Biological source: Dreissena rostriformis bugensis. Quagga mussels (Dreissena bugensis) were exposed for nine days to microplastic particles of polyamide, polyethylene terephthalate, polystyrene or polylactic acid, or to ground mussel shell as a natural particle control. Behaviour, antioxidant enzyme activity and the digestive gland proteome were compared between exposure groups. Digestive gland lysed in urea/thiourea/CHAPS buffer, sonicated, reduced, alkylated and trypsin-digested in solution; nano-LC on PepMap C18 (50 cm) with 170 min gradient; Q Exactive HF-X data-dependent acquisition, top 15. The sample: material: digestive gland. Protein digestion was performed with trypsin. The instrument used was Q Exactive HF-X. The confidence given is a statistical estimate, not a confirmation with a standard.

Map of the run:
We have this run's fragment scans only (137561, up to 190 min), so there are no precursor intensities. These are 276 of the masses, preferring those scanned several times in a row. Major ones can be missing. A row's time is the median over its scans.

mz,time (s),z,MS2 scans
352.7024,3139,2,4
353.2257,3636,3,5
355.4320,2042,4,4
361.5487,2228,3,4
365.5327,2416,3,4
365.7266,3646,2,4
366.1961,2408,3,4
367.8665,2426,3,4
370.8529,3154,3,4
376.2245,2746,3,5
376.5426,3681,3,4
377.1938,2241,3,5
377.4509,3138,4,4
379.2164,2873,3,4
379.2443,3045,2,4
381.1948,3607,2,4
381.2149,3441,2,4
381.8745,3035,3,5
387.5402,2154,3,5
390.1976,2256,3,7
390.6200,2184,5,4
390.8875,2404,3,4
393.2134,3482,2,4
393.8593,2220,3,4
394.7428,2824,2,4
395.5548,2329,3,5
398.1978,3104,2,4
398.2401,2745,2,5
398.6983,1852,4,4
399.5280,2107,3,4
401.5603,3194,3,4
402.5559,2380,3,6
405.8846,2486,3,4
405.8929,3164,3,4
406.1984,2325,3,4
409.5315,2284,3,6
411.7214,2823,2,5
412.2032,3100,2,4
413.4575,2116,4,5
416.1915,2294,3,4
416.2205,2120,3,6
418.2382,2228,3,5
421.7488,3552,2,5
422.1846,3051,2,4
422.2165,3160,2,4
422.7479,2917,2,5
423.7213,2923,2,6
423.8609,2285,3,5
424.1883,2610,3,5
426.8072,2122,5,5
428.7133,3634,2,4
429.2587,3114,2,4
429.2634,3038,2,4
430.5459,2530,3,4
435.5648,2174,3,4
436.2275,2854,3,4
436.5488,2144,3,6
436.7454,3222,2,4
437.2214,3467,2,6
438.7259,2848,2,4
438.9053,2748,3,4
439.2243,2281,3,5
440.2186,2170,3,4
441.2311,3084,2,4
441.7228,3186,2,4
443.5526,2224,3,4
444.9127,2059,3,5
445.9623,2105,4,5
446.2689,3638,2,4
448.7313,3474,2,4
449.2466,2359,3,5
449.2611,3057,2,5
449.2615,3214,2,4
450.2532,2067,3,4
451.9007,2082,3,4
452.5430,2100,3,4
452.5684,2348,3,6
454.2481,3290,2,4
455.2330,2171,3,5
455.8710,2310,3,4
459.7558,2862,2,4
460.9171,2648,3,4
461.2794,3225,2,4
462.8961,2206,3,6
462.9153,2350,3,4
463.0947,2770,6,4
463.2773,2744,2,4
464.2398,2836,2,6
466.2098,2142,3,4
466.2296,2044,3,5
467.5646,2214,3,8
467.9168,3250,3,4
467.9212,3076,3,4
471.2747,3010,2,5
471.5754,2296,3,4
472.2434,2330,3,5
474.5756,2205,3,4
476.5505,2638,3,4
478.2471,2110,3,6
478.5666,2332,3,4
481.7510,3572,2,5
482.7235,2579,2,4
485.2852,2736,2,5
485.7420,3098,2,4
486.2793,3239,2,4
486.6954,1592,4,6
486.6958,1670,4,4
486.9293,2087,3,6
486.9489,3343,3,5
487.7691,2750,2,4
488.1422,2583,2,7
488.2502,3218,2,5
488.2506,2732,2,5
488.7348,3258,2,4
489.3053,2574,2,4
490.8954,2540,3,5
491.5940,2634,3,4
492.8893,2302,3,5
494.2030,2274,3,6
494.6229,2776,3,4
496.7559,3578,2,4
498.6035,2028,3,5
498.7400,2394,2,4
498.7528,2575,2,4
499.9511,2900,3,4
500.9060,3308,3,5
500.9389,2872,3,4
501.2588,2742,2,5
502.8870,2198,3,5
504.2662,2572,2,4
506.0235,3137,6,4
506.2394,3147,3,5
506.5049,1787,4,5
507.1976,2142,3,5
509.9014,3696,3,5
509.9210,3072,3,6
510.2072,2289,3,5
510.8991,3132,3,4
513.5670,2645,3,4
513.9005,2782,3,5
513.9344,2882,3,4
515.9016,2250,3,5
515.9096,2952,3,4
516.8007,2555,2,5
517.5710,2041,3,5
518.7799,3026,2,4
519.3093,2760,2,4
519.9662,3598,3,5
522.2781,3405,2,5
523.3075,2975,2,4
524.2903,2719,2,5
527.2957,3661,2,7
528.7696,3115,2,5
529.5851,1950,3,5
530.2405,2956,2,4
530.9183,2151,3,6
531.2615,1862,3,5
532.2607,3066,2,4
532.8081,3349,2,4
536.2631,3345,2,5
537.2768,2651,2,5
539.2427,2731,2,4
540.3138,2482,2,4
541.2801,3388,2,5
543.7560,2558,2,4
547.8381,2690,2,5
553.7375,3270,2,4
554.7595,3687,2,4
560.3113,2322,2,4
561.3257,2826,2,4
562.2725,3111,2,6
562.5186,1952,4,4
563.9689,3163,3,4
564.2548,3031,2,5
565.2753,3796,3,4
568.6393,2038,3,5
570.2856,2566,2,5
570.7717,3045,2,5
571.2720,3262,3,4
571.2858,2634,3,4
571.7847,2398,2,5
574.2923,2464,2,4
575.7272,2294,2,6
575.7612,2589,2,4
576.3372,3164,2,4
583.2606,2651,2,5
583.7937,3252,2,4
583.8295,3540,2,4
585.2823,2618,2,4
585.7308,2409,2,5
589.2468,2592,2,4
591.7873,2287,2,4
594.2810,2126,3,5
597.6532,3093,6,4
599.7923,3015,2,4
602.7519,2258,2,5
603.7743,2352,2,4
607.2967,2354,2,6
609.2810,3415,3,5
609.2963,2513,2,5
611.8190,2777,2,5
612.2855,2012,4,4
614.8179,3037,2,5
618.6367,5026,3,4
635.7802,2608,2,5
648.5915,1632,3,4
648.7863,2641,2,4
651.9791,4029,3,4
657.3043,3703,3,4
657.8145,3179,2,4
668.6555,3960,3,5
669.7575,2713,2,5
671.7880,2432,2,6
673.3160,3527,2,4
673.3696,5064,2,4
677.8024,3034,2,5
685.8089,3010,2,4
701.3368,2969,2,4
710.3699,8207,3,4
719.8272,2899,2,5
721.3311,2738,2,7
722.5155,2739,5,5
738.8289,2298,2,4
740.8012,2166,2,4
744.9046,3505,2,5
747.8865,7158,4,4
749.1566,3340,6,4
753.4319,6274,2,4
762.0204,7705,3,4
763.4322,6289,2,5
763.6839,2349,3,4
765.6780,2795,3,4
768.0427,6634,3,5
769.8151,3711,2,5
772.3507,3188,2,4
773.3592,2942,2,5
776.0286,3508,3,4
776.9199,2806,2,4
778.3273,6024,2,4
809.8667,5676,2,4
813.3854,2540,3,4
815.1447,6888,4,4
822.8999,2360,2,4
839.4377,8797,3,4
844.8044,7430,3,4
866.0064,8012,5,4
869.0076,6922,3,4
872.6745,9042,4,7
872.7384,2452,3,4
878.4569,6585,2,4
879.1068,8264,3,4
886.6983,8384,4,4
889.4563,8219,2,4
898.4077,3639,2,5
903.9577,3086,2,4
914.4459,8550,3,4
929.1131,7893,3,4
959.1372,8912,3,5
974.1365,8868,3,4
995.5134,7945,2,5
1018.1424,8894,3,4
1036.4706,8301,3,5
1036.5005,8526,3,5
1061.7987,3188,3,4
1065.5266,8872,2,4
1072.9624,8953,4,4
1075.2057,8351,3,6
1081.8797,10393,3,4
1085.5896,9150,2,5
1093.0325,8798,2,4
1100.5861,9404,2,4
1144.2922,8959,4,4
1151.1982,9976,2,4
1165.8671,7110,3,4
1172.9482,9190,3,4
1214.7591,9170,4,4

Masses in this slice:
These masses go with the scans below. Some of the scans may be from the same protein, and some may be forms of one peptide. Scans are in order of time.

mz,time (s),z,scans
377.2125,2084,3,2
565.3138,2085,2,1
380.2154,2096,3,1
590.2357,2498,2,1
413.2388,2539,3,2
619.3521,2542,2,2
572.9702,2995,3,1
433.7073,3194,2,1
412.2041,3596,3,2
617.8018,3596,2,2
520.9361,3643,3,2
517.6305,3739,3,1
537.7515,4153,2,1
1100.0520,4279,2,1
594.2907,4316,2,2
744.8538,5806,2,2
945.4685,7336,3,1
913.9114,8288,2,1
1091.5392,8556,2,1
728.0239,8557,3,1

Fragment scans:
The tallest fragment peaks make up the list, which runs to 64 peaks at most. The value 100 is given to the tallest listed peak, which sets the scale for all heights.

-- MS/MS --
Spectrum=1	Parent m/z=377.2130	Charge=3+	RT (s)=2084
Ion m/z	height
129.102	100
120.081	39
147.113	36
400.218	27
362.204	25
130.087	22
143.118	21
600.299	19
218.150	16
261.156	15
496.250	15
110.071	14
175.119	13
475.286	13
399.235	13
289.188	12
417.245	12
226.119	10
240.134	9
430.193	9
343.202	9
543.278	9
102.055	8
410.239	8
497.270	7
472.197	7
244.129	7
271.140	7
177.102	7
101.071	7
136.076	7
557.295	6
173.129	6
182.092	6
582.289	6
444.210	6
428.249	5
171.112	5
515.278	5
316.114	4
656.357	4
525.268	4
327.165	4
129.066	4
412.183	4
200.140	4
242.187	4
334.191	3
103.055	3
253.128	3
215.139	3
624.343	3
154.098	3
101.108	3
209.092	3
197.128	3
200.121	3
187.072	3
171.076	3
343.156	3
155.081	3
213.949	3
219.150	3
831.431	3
Proposed peptide: GLKEDGIQAAK
Posterior probability: 0.99
Lower-ranked matches: -
What each peak is: {"101.071": "imm(Q)", "101.108": "imm(K)", "102.055": "imm(E)", "129.102": "y1-H2O", "130.087": "y1-NH3", "143.118": "a2", "147.113": "y1", "171.112": "b2", "200.140": "y2-H2O", "218.150": "y2", "271.140": "QAA internal", "289.188": "y3", "399.235": "y4-H2O", "400.218": "y4-NH3", "410.239": "b4-H2O", "417.245": "y4", "428.249": "b4", "430.193": "KEDG internal", "525.268": "b5-H2O", "543.278": "b5", "582.289": "b6-H2O", "600.299": "b6"}

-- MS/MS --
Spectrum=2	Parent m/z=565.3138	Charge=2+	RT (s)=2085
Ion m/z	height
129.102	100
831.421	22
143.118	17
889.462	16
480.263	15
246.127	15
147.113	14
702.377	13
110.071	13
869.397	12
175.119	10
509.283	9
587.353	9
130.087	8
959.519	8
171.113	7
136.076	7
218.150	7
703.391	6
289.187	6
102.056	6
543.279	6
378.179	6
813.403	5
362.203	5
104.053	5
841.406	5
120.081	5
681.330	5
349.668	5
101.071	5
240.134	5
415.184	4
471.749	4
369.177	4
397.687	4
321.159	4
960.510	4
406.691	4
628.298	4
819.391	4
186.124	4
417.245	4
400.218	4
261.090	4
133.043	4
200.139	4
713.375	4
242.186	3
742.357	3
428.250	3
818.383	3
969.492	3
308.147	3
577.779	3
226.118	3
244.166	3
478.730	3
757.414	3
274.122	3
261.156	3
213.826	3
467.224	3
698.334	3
Same neutral mass as scan 1, at another charge and at about the same time. Shared peaks include scan 1's b2, b4, b5, y1, y2, y3 and y4.
Proposed peptide: GLKEDGIQAAK
Posterior probability: 0.99
Lower-ranked matches: -
What each peak is: {"101.071": "imm(Q)", "102.056": "imm(E)", "129.102": "y1-H2O", "130.087": "y1-NH3", "143.118": "a2", "147.113": "y1", "171.113": "b2", "200.139": "y2-H2O", "218.150": "y2", "289.187": "y3", "400.218": "y4-NH3", "415.184": "EDGI internal", "417.245": "y4", "428.250": "b4", "471.749": "y9-NH3++", "480.263": "y9++", "543.279": "b5", "587.353": "y6", "702.377": "y7", "713.375": "b7", "813.403": "y8-H2O", "831.421": "y8", "959.519": "y9"}

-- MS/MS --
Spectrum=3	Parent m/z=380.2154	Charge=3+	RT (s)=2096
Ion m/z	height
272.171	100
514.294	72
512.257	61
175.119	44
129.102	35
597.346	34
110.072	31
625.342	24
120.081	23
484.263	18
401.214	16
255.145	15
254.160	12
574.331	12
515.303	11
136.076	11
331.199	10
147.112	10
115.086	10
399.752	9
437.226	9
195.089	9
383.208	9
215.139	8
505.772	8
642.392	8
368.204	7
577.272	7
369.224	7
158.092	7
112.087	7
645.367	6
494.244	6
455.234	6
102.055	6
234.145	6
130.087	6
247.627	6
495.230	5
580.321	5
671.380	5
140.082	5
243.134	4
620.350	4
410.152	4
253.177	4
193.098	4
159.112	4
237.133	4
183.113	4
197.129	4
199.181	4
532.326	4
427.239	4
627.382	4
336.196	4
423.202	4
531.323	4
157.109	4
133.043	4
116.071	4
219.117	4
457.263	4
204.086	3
Proposed peptide: RPNSGIIEPR
Posterior probability: 0.99
Lower-ranked matches: -
What each peak is: {"102.055": "imm(E)", "112.087": "imm(R-NH3)", "157.109": "y1-H2O", "158.092": "y1-NH3", "175.119": "y1", "215.139": "IE-CO internal", "219.117": "b4-H2O++", "237.133": "b2-NH3", "243.134": "IE internal", "247.627": "b5-H2O++", "254.160": "b2", "255.145": "y2-NH3", "272.171": "y2", "368.204": "b3", "383.208": "y3-H2O", "401.214": "y3", "427.239": "a4", "437.226": "b4-H2O", "455.234": "b4", "484.263": "a5", "494.244": "b5-H2O", "495.230": "b5-NH3", "512.257": "b5", "514.294": "y4", "597.346": "a6", "625.342": "b6", "627.382": "y5"}

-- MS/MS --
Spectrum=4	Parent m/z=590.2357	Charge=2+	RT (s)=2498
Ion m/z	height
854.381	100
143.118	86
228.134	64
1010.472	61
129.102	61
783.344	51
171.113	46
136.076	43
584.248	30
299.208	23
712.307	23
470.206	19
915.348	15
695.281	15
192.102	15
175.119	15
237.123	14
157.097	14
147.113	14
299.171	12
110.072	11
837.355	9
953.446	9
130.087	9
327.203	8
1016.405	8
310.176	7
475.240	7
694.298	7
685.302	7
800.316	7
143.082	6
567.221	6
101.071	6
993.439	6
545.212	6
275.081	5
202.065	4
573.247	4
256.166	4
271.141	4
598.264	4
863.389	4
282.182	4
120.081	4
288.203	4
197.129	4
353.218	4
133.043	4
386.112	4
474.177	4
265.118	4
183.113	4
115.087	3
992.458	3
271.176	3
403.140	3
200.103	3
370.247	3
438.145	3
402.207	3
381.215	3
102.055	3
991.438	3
Proposed peptide: YTDDSGC[+57.0215]SFK
Posterior probability: 0.90
Lower-ranked matches: -
What each peak is: {"120.081": "imm(F)", "129.102": "y1-H2O", "130.087": "y1-NH3", "133.043": "imm(C(cam))", "136.076": "imm(Y)", "147.113": "y1", "237.123": "a2", "265.118": "b2", "381.215": "y3", "598.264": "y5", "685.302": "y6", "800.316": "y7", "915.348": "y8", "1016.405": "y9"}

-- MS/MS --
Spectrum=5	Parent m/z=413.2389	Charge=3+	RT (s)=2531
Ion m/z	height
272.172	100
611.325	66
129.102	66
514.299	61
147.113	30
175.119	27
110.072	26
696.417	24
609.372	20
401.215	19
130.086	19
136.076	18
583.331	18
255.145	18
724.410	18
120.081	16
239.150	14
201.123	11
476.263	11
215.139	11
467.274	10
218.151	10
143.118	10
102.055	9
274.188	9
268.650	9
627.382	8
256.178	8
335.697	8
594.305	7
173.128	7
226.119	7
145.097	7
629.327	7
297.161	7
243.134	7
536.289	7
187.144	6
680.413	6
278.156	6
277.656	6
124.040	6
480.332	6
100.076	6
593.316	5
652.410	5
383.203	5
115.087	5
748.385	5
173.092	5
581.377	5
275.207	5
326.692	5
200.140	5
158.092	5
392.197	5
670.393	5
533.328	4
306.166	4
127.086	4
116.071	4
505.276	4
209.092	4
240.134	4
Compared with scan 3, this peptide measures about 99.07 Da heavier. The peaks in common include that scan's y1, y2, y3, y4 and y5. Shifted by that mass: scan 3's b3 to 467.274 (b4 here), b5 to 611.325 (b6 here), b6 to 724.410 (b7 here).
Proposed peptide: VRPNSGIIEPR
Posterior probability: 0.99
Lower-ranked matches: -
What each peak is: {"102.055": "imm(E)", "120.081": "b2-NH3++", "158.092": "y1-NH3", "175.119": "y1", "215.139": "IE-CO internal", "239.150": "b2-NH3", "243.134": "IE internal", "255.145": "y2-NH3", "256.178": "b2", "268.650": "b5-H2O++", "272.172": "y2", "277.656": "b5++", "297.161": "b6-H2O++", "306.166": "b6++", "383.203": "y3-H2O", "401.215": "y3", "467.274": "b4", "514.299": "y4", "536.289": "b5-H2O", "583.331": "a6", "593.316": "b6-H2O", "594.305": "b6-NH3", "609.372": "y5-H2O", "611.325": "b6", "627.382": "y5", "696.417": "a7", "724.410": "b7"}

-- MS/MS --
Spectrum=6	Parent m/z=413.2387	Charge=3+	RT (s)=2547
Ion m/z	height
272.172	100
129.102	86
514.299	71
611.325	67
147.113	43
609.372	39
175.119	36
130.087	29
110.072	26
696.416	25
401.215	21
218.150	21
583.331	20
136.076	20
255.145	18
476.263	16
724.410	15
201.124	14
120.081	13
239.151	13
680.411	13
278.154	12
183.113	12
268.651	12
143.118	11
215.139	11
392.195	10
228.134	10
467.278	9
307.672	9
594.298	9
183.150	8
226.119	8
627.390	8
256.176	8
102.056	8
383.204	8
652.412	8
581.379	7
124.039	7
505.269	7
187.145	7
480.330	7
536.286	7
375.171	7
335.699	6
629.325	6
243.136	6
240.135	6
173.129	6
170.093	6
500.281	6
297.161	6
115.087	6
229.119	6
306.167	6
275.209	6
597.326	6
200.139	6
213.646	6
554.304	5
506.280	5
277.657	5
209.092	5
Same precursor as scan 5 and at about the same time. The peaks in common include scan 5's b6, b6++, b7, y1, y2, y3, y4 and y5.
Proposed peptide: VRPNSGIIEPR
Posterior probability: 0.99
Lower-ranked matches: -
What each peak is: {"102.056": "imm(E)", "120.081": "b2-NH3++", "175.119": "y1", "215.139": "IE-CO internal", "239.151": "b2-NH3", "243.136": "IE internal", "255.145": "y2-NH3", "256.176": "b2", "268.651": "b5-H2O++", "272.172": "y2", "277.657": "b5++", "297.161": "b6-H2O++", "306.167": "b6++", "383.204": "y3-H2O", "401.215": "y3", "467.278": "b4", "514.299": "y4", "554.304": "b5", "583.331": "a6", "594.298": "b6-NH3", "609.372": "y5-H2O", "611.325": "b6", "627.390": "y5", "696.416": "a7", "724.410": "b7"}

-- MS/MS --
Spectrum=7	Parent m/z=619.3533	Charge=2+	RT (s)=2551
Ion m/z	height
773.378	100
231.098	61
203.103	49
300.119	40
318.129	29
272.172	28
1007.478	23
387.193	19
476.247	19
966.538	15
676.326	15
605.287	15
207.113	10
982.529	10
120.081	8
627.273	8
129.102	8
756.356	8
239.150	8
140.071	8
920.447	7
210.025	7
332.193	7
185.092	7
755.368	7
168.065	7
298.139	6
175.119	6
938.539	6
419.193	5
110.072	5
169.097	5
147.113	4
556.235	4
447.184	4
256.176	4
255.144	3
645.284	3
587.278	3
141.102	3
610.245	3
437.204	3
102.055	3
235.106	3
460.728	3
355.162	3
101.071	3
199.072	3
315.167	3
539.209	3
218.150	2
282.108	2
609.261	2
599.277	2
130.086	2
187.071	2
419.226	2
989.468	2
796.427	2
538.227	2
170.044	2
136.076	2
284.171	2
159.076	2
Proposed peptide: VRPNSGIIEPR
Posterior probability: 0.35
Lower-ranked matches: anything else 0.65
What each peak is: {"102.055": "imm(E)", "175.119": "y1", "239.150": "b2-NH3", "255.144": "y2-NH3", "256.176": "b2", "272.172": "y2", "938.539": "a9", "966.538": "b9", "982.529": "y9"}

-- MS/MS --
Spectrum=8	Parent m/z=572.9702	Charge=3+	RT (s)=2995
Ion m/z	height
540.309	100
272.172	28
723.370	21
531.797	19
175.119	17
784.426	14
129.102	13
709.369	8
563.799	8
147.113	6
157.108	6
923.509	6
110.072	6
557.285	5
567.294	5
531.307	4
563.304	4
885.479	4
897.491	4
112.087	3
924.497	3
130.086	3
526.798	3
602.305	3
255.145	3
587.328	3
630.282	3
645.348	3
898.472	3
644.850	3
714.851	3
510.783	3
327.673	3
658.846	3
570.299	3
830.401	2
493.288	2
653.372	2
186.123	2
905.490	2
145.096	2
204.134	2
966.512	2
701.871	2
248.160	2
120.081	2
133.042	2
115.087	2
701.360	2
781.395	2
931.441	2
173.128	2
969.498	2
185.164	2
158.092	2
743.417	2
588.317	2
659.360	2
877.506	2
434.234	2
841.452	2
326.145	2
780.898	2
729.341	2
Proposed peptide: RYC[+57.0215]VRPNSGIIEPR
Posterior probability: 0.90
Lower-ranked matches: -
What each peak is: {"112.087": "imm(R-NH3)", "133.042": "imm(C(cam))", "157.108": "y1-H2O", "158.092": "y1-NH3", "175.119": "y1", "255.145": "y2-NH3", "272.172": "y2", "434.234": "y8-H2O++", "567.294": "parent-NH3+++", "602.305": "b10++", "658.846": "b11++", "714.851": "b12-NH3++", "723.370": "b12++", "780.898": "y13++", "781.395": "y13++ isotope", "885.479": "y8"}

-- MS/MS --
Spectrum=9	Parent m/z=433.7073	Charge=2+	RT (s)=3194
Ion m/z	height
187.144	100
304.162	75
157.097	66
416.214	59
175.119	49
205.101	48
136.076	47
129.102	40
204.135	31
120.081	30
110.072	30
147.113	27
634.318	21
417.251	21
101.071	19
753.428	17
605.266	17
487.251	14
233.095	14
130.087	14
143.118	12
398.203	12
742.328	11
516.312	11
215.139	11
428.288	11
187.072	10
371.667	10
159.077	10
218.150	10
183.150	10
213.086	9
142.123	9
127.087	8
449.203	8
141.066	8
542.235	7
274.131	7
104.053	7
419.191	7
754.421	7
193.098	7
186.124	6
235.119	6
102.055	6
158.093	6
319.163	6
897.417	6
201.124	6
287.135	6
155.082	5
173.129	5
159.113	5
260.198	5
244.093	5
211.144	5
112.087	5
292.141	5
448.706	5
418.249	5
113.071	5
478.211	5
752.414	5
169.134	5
Proposed peptide: TMFAPDGK
Posterior probability: 0.99
Lower-ranked matches: -
What each peak is: {"104.053": "imm(M)", "120.081": "imm(F)", "129.102": "y1-H2O", "130.087": "y1-NH3", "147.113": "y1", "186.124": "y2-H2O", "204.135": "y2", "205.101": "a2", "233.095": "b2", "319.163": "y3", "398.203": "y4-H2O", "416.214": "y4", "487.251": "y5", "634.318": "y6"}

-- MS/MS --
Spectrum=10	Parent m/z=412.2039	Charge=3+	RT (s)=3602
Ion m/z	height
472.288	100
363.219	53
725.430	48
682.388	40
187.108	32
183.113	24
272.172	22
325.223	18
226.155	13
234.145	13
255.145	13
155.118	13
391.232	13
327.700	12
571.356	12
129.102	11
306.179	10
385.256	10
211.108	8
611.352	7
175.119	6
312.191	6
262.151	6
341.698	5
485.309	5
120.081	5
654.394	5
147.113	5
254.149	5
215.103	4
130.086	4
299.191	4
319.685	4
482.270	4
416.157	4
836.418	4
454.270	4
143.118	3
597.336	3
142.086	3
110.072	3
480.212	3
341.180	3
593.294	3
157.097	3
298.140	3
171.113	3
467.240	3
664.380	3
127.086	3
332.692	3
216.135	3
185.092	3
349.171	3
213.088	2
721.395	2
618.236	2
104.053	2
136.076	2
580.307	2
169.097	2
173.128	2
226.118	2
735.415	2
Proposed peptide: DVSPDKLMDSK
Posterior probability: 0.90
Lower-ranked matches: -
What each peak is: {"104.053": "imm(M)", "129.102": "y1-H2O", "130.086": "y1-NH3", "147.113": "y1", "187.108": "a2", "215.103": "b2", "216.135": "y2-H2O", "234.145": "y2", "349.171": "y3", "467.240": "y8++", "480.212": "y4", "593.294": "y5", "721.395": "y6", "836.418": "y7"}

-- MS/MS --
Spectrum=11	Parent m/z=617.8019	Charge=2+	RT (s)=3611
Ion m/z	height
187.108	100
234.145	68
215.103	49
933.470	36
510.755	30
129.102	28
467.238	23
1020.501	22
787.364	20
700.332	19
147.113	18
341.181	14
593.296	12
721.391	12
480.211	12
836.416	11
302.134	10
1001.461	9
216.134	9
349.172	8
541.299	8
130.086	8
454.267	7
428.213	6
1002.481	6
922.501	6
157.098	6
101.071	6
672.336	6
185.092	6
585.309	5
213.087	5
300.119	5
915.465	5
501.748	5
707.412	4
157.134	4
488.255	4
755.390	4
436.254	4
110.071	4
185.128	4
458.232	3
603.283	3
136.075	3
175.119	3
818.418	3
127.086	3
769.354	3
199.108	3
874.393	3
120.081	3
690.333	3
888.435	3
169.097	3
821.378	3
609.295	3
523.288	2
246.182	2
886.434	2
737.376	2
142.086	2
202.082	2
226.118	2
The same neutral mass as scan 10, at another charge and at about the same time. Recurring here: scan 10's y1, y2, y3, y4, y5, y6, y7 and y8++.
Proposed peptide: DVSPDKLMDSK
Posterior probability: 0.99
Lower-ranked matches: -
What each peak is: {"129.102": "y1-H2O", "130.086": "y1-NH3", "147.113": "y1", "157.098": "SP-CO internal", "185.092": "SP internal", "187.108": "a2", "213.087": "PD internal", "215.103": "b2", "216.134": "y2-H2O", "234.145": "y2", "300.119": "SPD internal", "302.134": "b3", "341.181": "PDK internal", "349.172": "y3", "428.213": "SPDK internal", "454.267": "PDKL internal", "458.232": "y8-H2O++", "467.238": "y8++", "480.211": "y4", "488.255": "DKLM internal", "501.748": "y9-H2O++", "510.755": "y9++", "585.309": "PDKLM internal", "593.296": "y5", "609.295": "parent-NH3++", "700.332": "PDKLMD internal", "721.391": "y6", "737.376": "b7-H2O", "755.390": "b7", "836.416": "y7", "886.434": "b8", "915.465": "y8-H2O", "933.470": "y8", "1001.461": "b9", "1020.501": "y9"}

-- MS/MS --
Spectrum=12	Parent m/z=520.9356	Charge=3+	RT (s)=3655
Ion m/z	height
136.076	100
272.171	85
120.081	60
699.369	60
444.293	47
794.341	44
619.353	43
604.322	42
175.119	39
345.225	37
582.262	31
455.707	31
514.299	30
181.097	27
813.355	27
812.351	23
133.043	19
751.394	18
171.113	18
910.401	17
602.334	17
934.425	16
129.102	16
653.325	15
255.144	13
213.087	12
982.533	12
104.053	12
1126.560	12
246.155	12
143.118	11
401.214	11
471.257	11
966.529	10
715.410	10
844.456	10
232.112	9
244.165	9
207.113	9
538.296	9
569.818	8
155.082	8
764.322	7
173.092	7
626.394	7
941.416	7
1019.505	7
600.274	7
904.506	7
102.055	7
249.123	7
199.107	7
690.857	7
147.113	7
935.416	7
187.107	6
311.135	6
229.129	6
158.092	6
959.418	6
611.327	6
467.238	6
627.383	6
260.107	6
Compared with scan 5, the neutral mass is about 323.09 Da heavier. The peaks in common include that scan's y1, y2, y3, y4 and y5. Moved by the same mass: that scan's b6 to 934.425 (b8 here).
Proposed peptide: YC[+57.0215]VRPNSGIIEPR
Posterior probability: 0.99
Lower-ranked matches: -
What each peak is: {"102.055": "imm(E)", "133.043": "imm(C(cam))", "136.076": "imm(Y)", "158.092": "y1-NH3", "175.119": "y1", "255.144": "y2-NH3", "272.171": "y2", "401.214": "y3", "514.299": "y4", "569.818": "y10++", "619.353": "y11++", "627.383": "y5", "690.857": "y12-NH3++", "699.369": "y12++", "934.425": "b8", "982.533": "y9"}

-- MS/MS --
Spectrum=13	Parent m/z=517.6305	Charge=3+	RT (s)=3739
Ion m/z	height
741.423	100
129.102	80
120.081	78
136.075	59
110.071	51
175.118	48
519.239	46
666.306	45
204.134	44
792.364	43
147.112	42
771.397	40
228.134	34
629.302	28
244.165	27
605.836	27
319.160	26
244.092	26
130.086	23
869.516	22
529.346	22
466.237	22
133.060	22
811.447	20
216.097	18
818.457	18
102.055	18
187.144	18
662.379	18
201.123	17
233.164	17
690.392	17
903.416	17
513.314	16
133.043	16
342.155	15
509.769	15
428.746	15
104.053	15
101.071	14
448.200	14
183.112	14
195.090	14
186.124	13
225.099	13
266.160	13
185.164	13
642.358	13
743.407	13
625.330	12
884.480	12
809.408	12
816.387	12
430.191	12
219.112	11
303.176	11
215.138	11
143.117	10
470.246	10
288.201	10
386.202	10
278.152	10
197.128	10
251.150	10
Proposed peptide: GAVIFGHKPDAIVAR
Posterior probability: 0.90
Lower-ranked matches: -
What each peak is: {"101.071": "a2", "110.071": "imm(H)", "120.081": "imm(F)", "175.118": "y1", "228.134": "b3", "342.155": "FGH internal", "529.346": "y5", "605.836": "y11++", "662.379": "y12++", "741.423": "y7", "869.516": "y8"}

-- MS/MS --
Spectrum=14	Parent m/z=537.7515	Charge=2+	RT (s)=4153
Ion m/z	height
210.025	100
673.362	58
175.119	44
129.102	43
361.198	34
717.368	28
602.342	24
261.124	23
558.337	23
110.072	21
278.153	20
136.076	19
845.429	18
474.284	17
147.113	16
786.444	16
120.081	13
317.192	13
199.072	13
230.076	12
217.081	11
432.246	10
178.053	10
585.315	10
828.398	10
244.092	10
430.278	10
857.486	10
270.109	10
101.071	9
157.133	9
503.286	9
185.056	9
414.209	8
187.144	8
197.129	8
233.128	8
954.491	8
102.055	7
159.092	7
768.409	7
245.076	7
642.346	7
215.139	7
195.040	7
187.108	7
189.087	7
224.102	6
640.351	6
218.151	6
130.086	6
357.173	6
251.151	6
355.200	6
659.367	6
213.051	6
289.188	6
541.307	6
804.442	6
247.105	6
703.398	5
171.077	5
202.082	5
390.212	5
Proposed peptide: DNQDQLWR
Posterior probability: 0.99
Lower-ranked matches: -
What each peak is: {"101.071": "imm(Q)", "159.092": "imm(W)", "175.119": "y1", "202.082": "a2", "213.051": "b2-NH3", "230.076": "b2", "361.198": "y2", "414.209": "y6-H2O++", "474.284": "y3", "585.315": "y4-NH3", "602.342": "y4", "717.368": "y5", "828.398": "y6-NH3", "845.429": "y6"}

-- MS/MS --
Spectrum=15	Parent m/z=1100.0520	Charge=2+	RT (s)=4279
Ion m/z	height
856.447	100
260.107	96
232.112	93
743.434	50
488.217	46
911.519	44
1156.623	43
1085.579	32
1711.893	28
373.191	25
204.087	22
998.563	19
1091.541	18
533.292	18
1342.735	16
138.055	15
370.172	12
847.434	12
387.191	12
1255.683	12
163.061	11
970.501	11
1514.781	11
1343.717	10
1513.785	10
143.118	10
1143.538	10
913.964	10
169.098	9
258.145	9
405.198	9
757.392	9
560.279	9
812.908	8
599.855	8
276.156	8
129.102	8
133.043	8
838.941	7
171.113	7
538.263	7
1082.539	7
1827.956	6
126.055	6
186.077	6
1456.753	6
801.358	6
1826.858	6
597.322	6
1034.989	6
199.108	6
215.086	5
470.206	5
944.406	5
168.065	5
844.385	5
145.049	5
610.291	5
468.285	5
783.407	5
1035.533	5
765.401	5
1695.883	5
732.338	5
Proposed peptide: C[+57.0215]VLDPTGNSVASSPAPIKEEK
Posterior probability: 0.99
Lower-ranked matches: -
What each peak is: {"129.102": "y1-H2O", "133.043": "a1", "143.118": "VA-CO internal", "169.098": "PA internal", "171.113": "VA internal", "199.108": "PT internal", "232.112": "a2", "258.145": "y2-H2O", "260.107": "b2", "276.156": "y2", "370.172": "PTGN internal", "373.191": "b3", "387.191": "y3-H2O", "405.198": "y3", "468.285": "PIKE internal", "470.206": "b4-H2O", "488.217": "b4", "533.292": "y4", "597.322": "PIKEE internal", "743.434": "y6", "757.392": "y15++", "847.434": "y17-H2O++", "856.447": "y17++", "911.519": "y8", "913.964": "y18++", "944.406": "b9", "970.501": "y19++", "998.563": "y9", "1085.579": "y10", "1091.541": "parent-NH3++", "1156.623": "y11", "1255.683": "y12", "1342.735": "y13", "1456.753": "y14", "1513.785": "y15", "1514.781": "y15 isotope", "1711.893": "y17"}

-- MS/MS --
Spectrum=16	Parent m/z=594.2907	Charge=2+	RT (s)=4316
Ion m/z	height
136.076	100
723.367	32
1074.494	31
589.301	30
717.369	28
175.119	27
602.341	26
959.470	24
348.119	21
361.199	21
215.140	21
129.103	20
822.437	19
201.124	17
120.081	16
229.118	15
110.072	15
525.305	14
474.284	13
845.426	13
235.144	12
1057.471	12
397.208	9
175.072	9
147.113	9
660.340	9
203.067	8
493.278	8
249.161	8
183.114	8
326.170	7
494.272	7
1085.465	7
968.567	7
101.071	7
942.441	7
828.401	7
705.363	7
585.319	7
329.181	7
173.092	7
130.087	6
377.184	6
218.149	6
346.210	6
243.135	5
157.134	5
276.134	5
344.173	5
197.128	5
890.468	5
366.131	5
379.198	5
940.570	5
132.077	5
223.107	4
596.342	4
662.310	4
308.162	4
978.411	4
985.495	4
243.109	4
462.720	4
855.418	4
Against scan 14, the neutral mass is about 113.08 Da heavier. Recurring here: scan 14's y1, y2, y3, y4, y5 and y6.
Proposed peptide: IDNQDQLWR
Posterior probability: 0.99
Lower-ranked matches: -
What each peak is: {"101.071": "imm(Q)", "175.119": "y1", "201.124": "a2", "229.118": "b2", "344.173": "y2-NH3", "361.199": "y2", "474.284": "y3", "585.319": "y4-NH3", "602.341": "y4", "717.369": "y5", "828.401": "y6-NH3", "845.426": "y6", "942.441": "y7-NH3", "959.470": "y7", "1057.471": "y8-NH3", "1074.494": "y8"}

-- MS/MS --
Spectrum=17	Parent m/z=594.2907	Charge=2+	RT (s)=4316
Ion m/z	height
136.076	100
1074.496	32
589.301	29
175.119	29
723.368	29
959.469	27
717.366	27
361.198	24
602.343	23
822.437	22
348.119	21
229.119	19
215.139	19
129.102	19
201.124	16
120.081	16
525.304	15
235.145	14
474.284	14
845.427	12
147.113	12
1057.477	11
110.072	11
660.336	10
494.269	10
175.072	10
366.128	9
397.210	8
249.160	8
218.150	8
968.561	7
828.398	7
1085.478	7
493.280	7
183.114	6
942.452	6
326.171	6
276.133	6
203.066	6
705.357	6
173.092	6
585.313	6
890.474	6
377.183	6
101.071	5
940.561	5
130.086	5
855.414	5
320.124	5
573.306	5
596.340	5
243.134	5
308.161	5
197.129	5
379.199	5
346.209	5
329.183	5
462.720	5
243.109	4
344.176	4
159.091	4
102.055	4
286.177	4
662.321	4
The same precursor as scan 16 and at about the same time. The peaks in common include scan 16's y1, y2, y3, y4, y5, y6, y7 and y8.
Proposed peptide: IDNQDQLWR
Posterior probability: 0.99
Lower-ranked matches: -
What each peak is: {"101.071": "imm(Q)", "159.091": "imm(W)", "175.119": "y1", "201.124": "a2", "229.119": "b2", "344.176": "y2-NH3", "361.198": "y2", "474.284": "y3", "585.313": "y4-NH3", "602.343": "y4", "717.366": "y5", "828.398": "y6-NH3", "845.427": "y6", "942.452": "y7-NH3", "959.469": "y7", "1057.477": "y8-NH3", "1074.496": "y8"}

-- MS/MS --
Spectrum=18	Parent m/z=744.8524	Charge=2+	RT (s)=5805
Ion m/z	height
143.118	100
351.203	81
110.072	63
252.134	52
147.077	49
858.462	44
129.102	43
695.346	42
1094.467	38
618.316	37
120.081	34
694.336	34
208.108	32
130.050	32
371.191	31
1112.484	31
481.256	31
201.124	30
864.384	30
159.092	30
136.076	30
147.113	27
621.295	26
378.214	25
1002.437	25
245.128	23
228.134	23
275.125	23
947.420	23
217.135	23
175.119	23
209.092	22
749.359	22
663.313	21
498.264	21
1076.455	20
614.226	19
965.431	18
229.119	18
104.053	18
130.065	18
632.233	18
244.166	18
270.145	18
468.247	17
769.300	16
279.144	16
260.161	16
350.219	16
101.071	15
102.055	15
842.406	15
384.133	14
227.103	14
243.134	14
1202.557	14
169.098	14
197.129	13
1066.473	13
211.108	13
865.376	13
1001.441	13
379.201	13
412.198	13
Proposed peptide: SSLTVC[+57.0215]FPEYTGK
Posterior probability: 0.90
Lower-ranked matches: -
What each peak is: {"102.055": "imm(E)", "120.081": "imm(F)", "129.102": "y1-H2O", "136.076": "imm(Y)", "147.077": "a2", "147.113": "y1", "260.161": "a3", "270.145": "b3-H2O", "371.191": "b4-H2O", "412.198": "y7-H2O++", "468.247": "y4", "694.336": "y6", "1001.441": "y8"}

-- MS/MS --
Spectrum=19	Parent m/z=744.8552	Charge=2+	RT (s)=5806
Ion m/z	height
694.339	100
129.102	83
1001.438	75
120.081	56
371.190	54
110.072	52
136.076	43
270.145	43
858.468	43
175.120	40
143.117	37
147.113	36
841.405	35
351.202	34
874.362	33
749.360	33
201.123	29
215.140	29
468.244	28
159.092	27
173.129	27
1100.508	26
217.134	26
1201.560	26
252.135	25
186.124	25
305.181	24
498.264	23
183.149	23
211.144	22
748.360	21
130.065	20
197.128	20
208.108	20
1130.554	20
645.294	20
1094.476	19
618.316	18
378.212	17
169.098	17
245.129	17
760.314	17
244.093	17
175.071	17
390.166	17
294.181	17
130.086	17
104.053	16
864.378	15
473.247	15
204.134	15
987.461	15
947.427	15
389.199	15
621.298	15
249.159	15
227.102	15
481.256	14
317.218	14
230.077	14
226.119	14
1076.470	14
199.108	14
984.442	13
The same precursor as scan 18 and at about the same time. The peaks in common include that scan's y1, y4, y6 and y8.
Proposed peptide: SSLTVC[+57.0215]FPEYTGK
Posterior probability: 0.99
Lower-ranked matches: -
What each peak is: {"120.081": "imm(F)", "129.102": "y1-H2O", "130.086": "y1-NH3", "136.076": "imm(Y)", "147.113": "y1", "175.071": "b2", "186.124": "y2-H2O", "204.134": "y2", "270.145": "b3-H2O", "305.181": "y3", "371.190": "b4-H2O", "389.199": "b4", "390.166": "PEY internal", "468.244": "y4", "694.339": "y6", "841.405": "y7", "1001.438": "y8", "1100.508": "y9", "1201.560": "y10"}

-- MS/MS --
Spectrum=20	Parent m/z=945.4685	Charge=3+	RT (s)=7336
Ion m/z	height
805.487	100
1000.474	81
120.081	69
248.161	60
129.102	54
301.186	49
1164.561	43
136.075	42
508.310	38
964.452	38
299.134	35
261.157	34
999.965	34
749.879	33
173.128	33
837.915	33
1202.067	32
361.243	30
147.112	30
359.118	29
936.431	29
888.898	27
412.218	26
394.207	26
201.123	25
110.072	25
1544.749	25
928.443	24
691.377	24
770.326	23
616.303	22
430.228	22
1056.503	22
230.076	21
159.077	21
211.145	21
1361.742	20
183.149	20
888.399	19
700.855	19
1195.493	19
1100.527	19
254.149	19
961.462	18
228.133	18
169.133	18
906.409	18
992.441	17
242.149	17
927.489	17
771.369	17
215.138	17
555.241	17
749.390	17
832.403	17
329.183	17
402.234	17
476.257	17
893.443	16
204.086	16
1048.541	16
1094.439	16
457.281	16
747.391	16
Proposed peptide: GTTGLGFSIAGGSDNPHVDEDPSIFITK as its M+2 isotope
Posterior probability: 0.90
Lower-ranked matches: -
What each peak is: {"110.072": "imm(H)", "120.081": "imm(F)", "129.102": "y1-H2O", "147.112": "y1", "159.077": "b2", "228.133": "GLG internal", "242.149": "IAG internal", "248.161": "y2", "299.134": "b4-H2O", "329.183": "TGLG internal", "361.243": "y3", "402.234": "a5", "412.218": "b5-H2O", "430.228": "b5", "508.310": "y4", "616.303": "b7-H2O", "700.855": "y12++", "749.390": "y13++", "805.487": "y7", "964.452": "y18++", "999.965": "y19++", "1000.474": "y19++ isotope", "1056.503": "y20++", "1164.561": "y10", "1202.067": "y23++"}

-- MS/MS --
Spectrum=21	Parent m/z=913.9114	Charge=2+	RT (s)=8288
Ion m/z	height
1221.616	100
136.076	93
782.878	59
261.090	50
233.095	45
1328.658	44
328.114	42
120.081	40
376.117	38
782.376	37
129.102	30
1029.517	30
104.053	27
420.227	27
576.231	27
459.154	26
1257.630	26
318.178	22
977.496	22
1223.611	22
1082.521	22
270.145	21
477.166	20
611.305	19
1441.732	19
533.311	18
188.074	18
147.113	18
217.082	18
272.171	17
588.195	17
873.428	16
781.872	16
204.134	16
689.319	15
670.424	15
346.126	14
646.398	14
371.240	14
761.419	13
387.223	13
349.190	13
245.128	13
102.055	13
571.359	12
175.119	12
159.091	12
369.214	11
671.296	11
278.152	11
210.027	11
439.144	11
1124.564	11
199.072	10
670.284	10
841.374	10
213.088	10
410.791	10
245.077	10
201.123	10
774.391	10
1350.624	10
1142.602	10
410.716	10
Proposed peptide: MEDTEPFSEDLLAAMK
Posterior probability: 0.99
Lower-ranked matches: -
What each peak is: {"102.055": "imm(E)", "104.053": "imm(M)", "120.081": "imm(F)", "129.102": "y1-H2O", "147.113": "y1", "233.095": "a2", "261.090": "b2", "278.152": "y2", "328.114": "EDT-H2O internal", "346.126": "EDT internal", "349.190": "y3", "376.117": "b3", "420.227": "y4", "459.154": "b4-H2O", "477.166": "b4", "533.311": "y5", "576.231": "PFSED internal", "588.195": "b5-H2O", "646.398": "y6", "761.419": "y7", "977.496": "y9", "1124.564": "y10", "1221.616": "y11"}

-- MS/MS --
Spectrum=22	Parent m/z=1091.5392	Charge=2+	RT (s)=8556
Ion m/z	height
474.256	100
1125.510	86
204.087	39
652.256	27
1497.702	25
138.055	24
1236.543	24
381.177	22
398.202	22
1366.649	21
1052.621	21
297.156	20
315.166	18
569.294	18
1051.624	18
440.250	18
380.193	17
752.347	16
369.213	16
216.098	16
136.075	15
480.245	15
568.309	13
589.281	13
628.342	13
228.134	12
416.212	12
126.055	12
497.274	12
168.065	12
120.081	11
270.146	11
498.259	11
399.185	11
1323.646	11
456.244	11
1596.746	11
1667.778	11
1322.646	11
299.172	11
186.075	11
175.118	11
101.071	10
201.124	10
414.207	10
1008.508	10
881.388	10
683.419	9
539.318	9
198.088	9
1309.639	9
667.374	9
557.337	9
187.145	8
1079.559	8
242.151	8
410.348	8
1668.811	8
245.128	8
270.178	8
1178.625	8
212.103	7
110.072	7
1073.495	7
Proposed peptide: no reliable match

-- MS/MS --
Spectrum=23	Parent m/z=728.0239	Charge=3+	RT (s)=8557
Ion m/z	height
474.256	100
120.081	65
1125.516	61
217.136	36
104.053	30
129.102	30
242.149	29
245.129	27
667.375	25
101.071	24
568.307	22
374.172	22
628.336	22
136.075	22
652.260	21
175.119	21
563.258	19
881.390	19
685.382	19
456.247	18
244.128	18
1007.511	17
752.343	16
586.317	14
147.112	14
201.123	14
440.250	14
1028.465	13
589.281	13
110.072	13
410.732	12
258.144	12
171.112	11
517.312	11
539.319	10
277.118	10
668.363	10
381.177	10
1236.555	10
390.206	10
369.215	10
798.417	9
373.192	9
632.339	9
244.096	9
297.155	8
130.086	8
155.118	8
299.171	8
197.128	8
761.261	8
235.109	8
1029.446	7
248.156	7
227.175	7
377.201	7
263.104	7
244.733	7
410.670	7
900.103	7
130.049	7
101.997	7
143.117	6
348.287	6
Proposed peptide: unidentified

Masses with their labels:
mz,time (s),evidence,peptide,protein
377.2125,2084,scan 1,GLKEDGIQAAK,Guanine nucleotide-binding protein G(O) subunit alpha (A0A9D4IJW6)
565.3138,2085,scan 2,GLKEDGIQAAK,Guanine nucleotide-binding protein G(O) subunit alpha (A0A9D4IJW6)
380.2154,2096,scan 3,RPNSGIIEPR,MSP domain-containing protein (A0A9D4IJM6)
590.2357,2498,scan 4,YTDDSGC[+57.0215]SFK,Heat shock 70 kDa protein 12A (A0A9D4N9N1)
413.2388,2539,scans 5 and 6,VRPNSGIIEPR,MSP domain-containing protein (A0A9D4IJM6)
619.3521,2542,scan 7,VRPNSGIIEPR (only a guess),"MSP domain-containing protein (A0A9D4IJM6), if the peptide is right"
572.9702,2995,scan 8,RYC[+57.0215]VRPNSGIIEPR,MSP domain-containing protein (A0A9D4IJM6)
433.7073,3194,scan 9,TMFAPDGK,MSP domain-containing protein (A0A9D4IJM6)
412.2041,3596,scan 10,DVSPDKLMDSK,MSP domain-containing protein (A0A9D4IJM6)
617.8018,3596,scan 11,DVSPDKLMDSK,MSP domain-containing protein (A0A9D4IJM6)
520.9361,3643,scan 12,YC[+57.0215]VRPNSGIIEPR,MSP domain-containing protein (A0A9D4IJM6)
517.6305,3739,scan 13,GAVIFGHKPDAIVAR,Heat shock 70 kDa protein 12A (A0A9D4N9N1)
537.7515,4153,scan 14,DNQDQLWR,MSP domain-containing protein (A0A9D4IJM6)
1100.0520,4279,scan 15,C[+57.0215]VLDPTGNSVASSPAPIKEEK,MSP domain-containing protein (A0A9D4IJM6)
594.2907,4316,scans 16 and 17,IDNQDQLWR,MSP domain-containing protein (A0A9D4IJM6)
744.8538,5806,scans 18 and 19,SSLTVC[+57.0215]FPEYTGK,Guanine nucleotide-binding protein G(O) subunit alpha (A0A9D4IJW6)
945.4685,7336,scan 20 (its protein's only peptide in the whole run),GTTGLGFSIAGGSDNPHVDEDPSIFITK as its M+2 isotope,Disks large homolog 1 (A0A9D4G0Z2) (rests on one peptide)
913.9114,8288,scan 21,MEDTEPFSEDLLAAMK,Guanine nucleotide-binding protein G(O) subunit alpha (A0A9D4IJW6)
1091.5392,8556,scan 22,no label,-
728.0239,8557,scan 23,no label,-

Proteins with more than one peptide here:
- Scans 1, 2, 18, 19 and 21: 3 peptides of Guanine nucleotide-binding protein G(O) subunit alpha (DPMN_175728, A0A9D4IJW6, Dreissena polymorpha). These scans cover residues 22-32, 114-129 and 282-294 of its 354 residues.
- Scans 3, 5, 6, 8, 9, 10, 11, 12, 14, 15, 16 and 17: 9 peptides of MSP domain-containing protein (DPMN_178182, A0A9D4IJM6, Dreissena polymorpha). These scans cover residues 51-64, 92-119 and 122-142 of its 258 residues. Scan 7 may belong here too.
- Scans 4 and 13: 2 peptides of Heat shock 70 kDa protein 12A (DPMN_014597, A0A9D4N9N1, Dreissena polymorpha). These scans cover residues 440-454 and 536-545 of its 595 residues.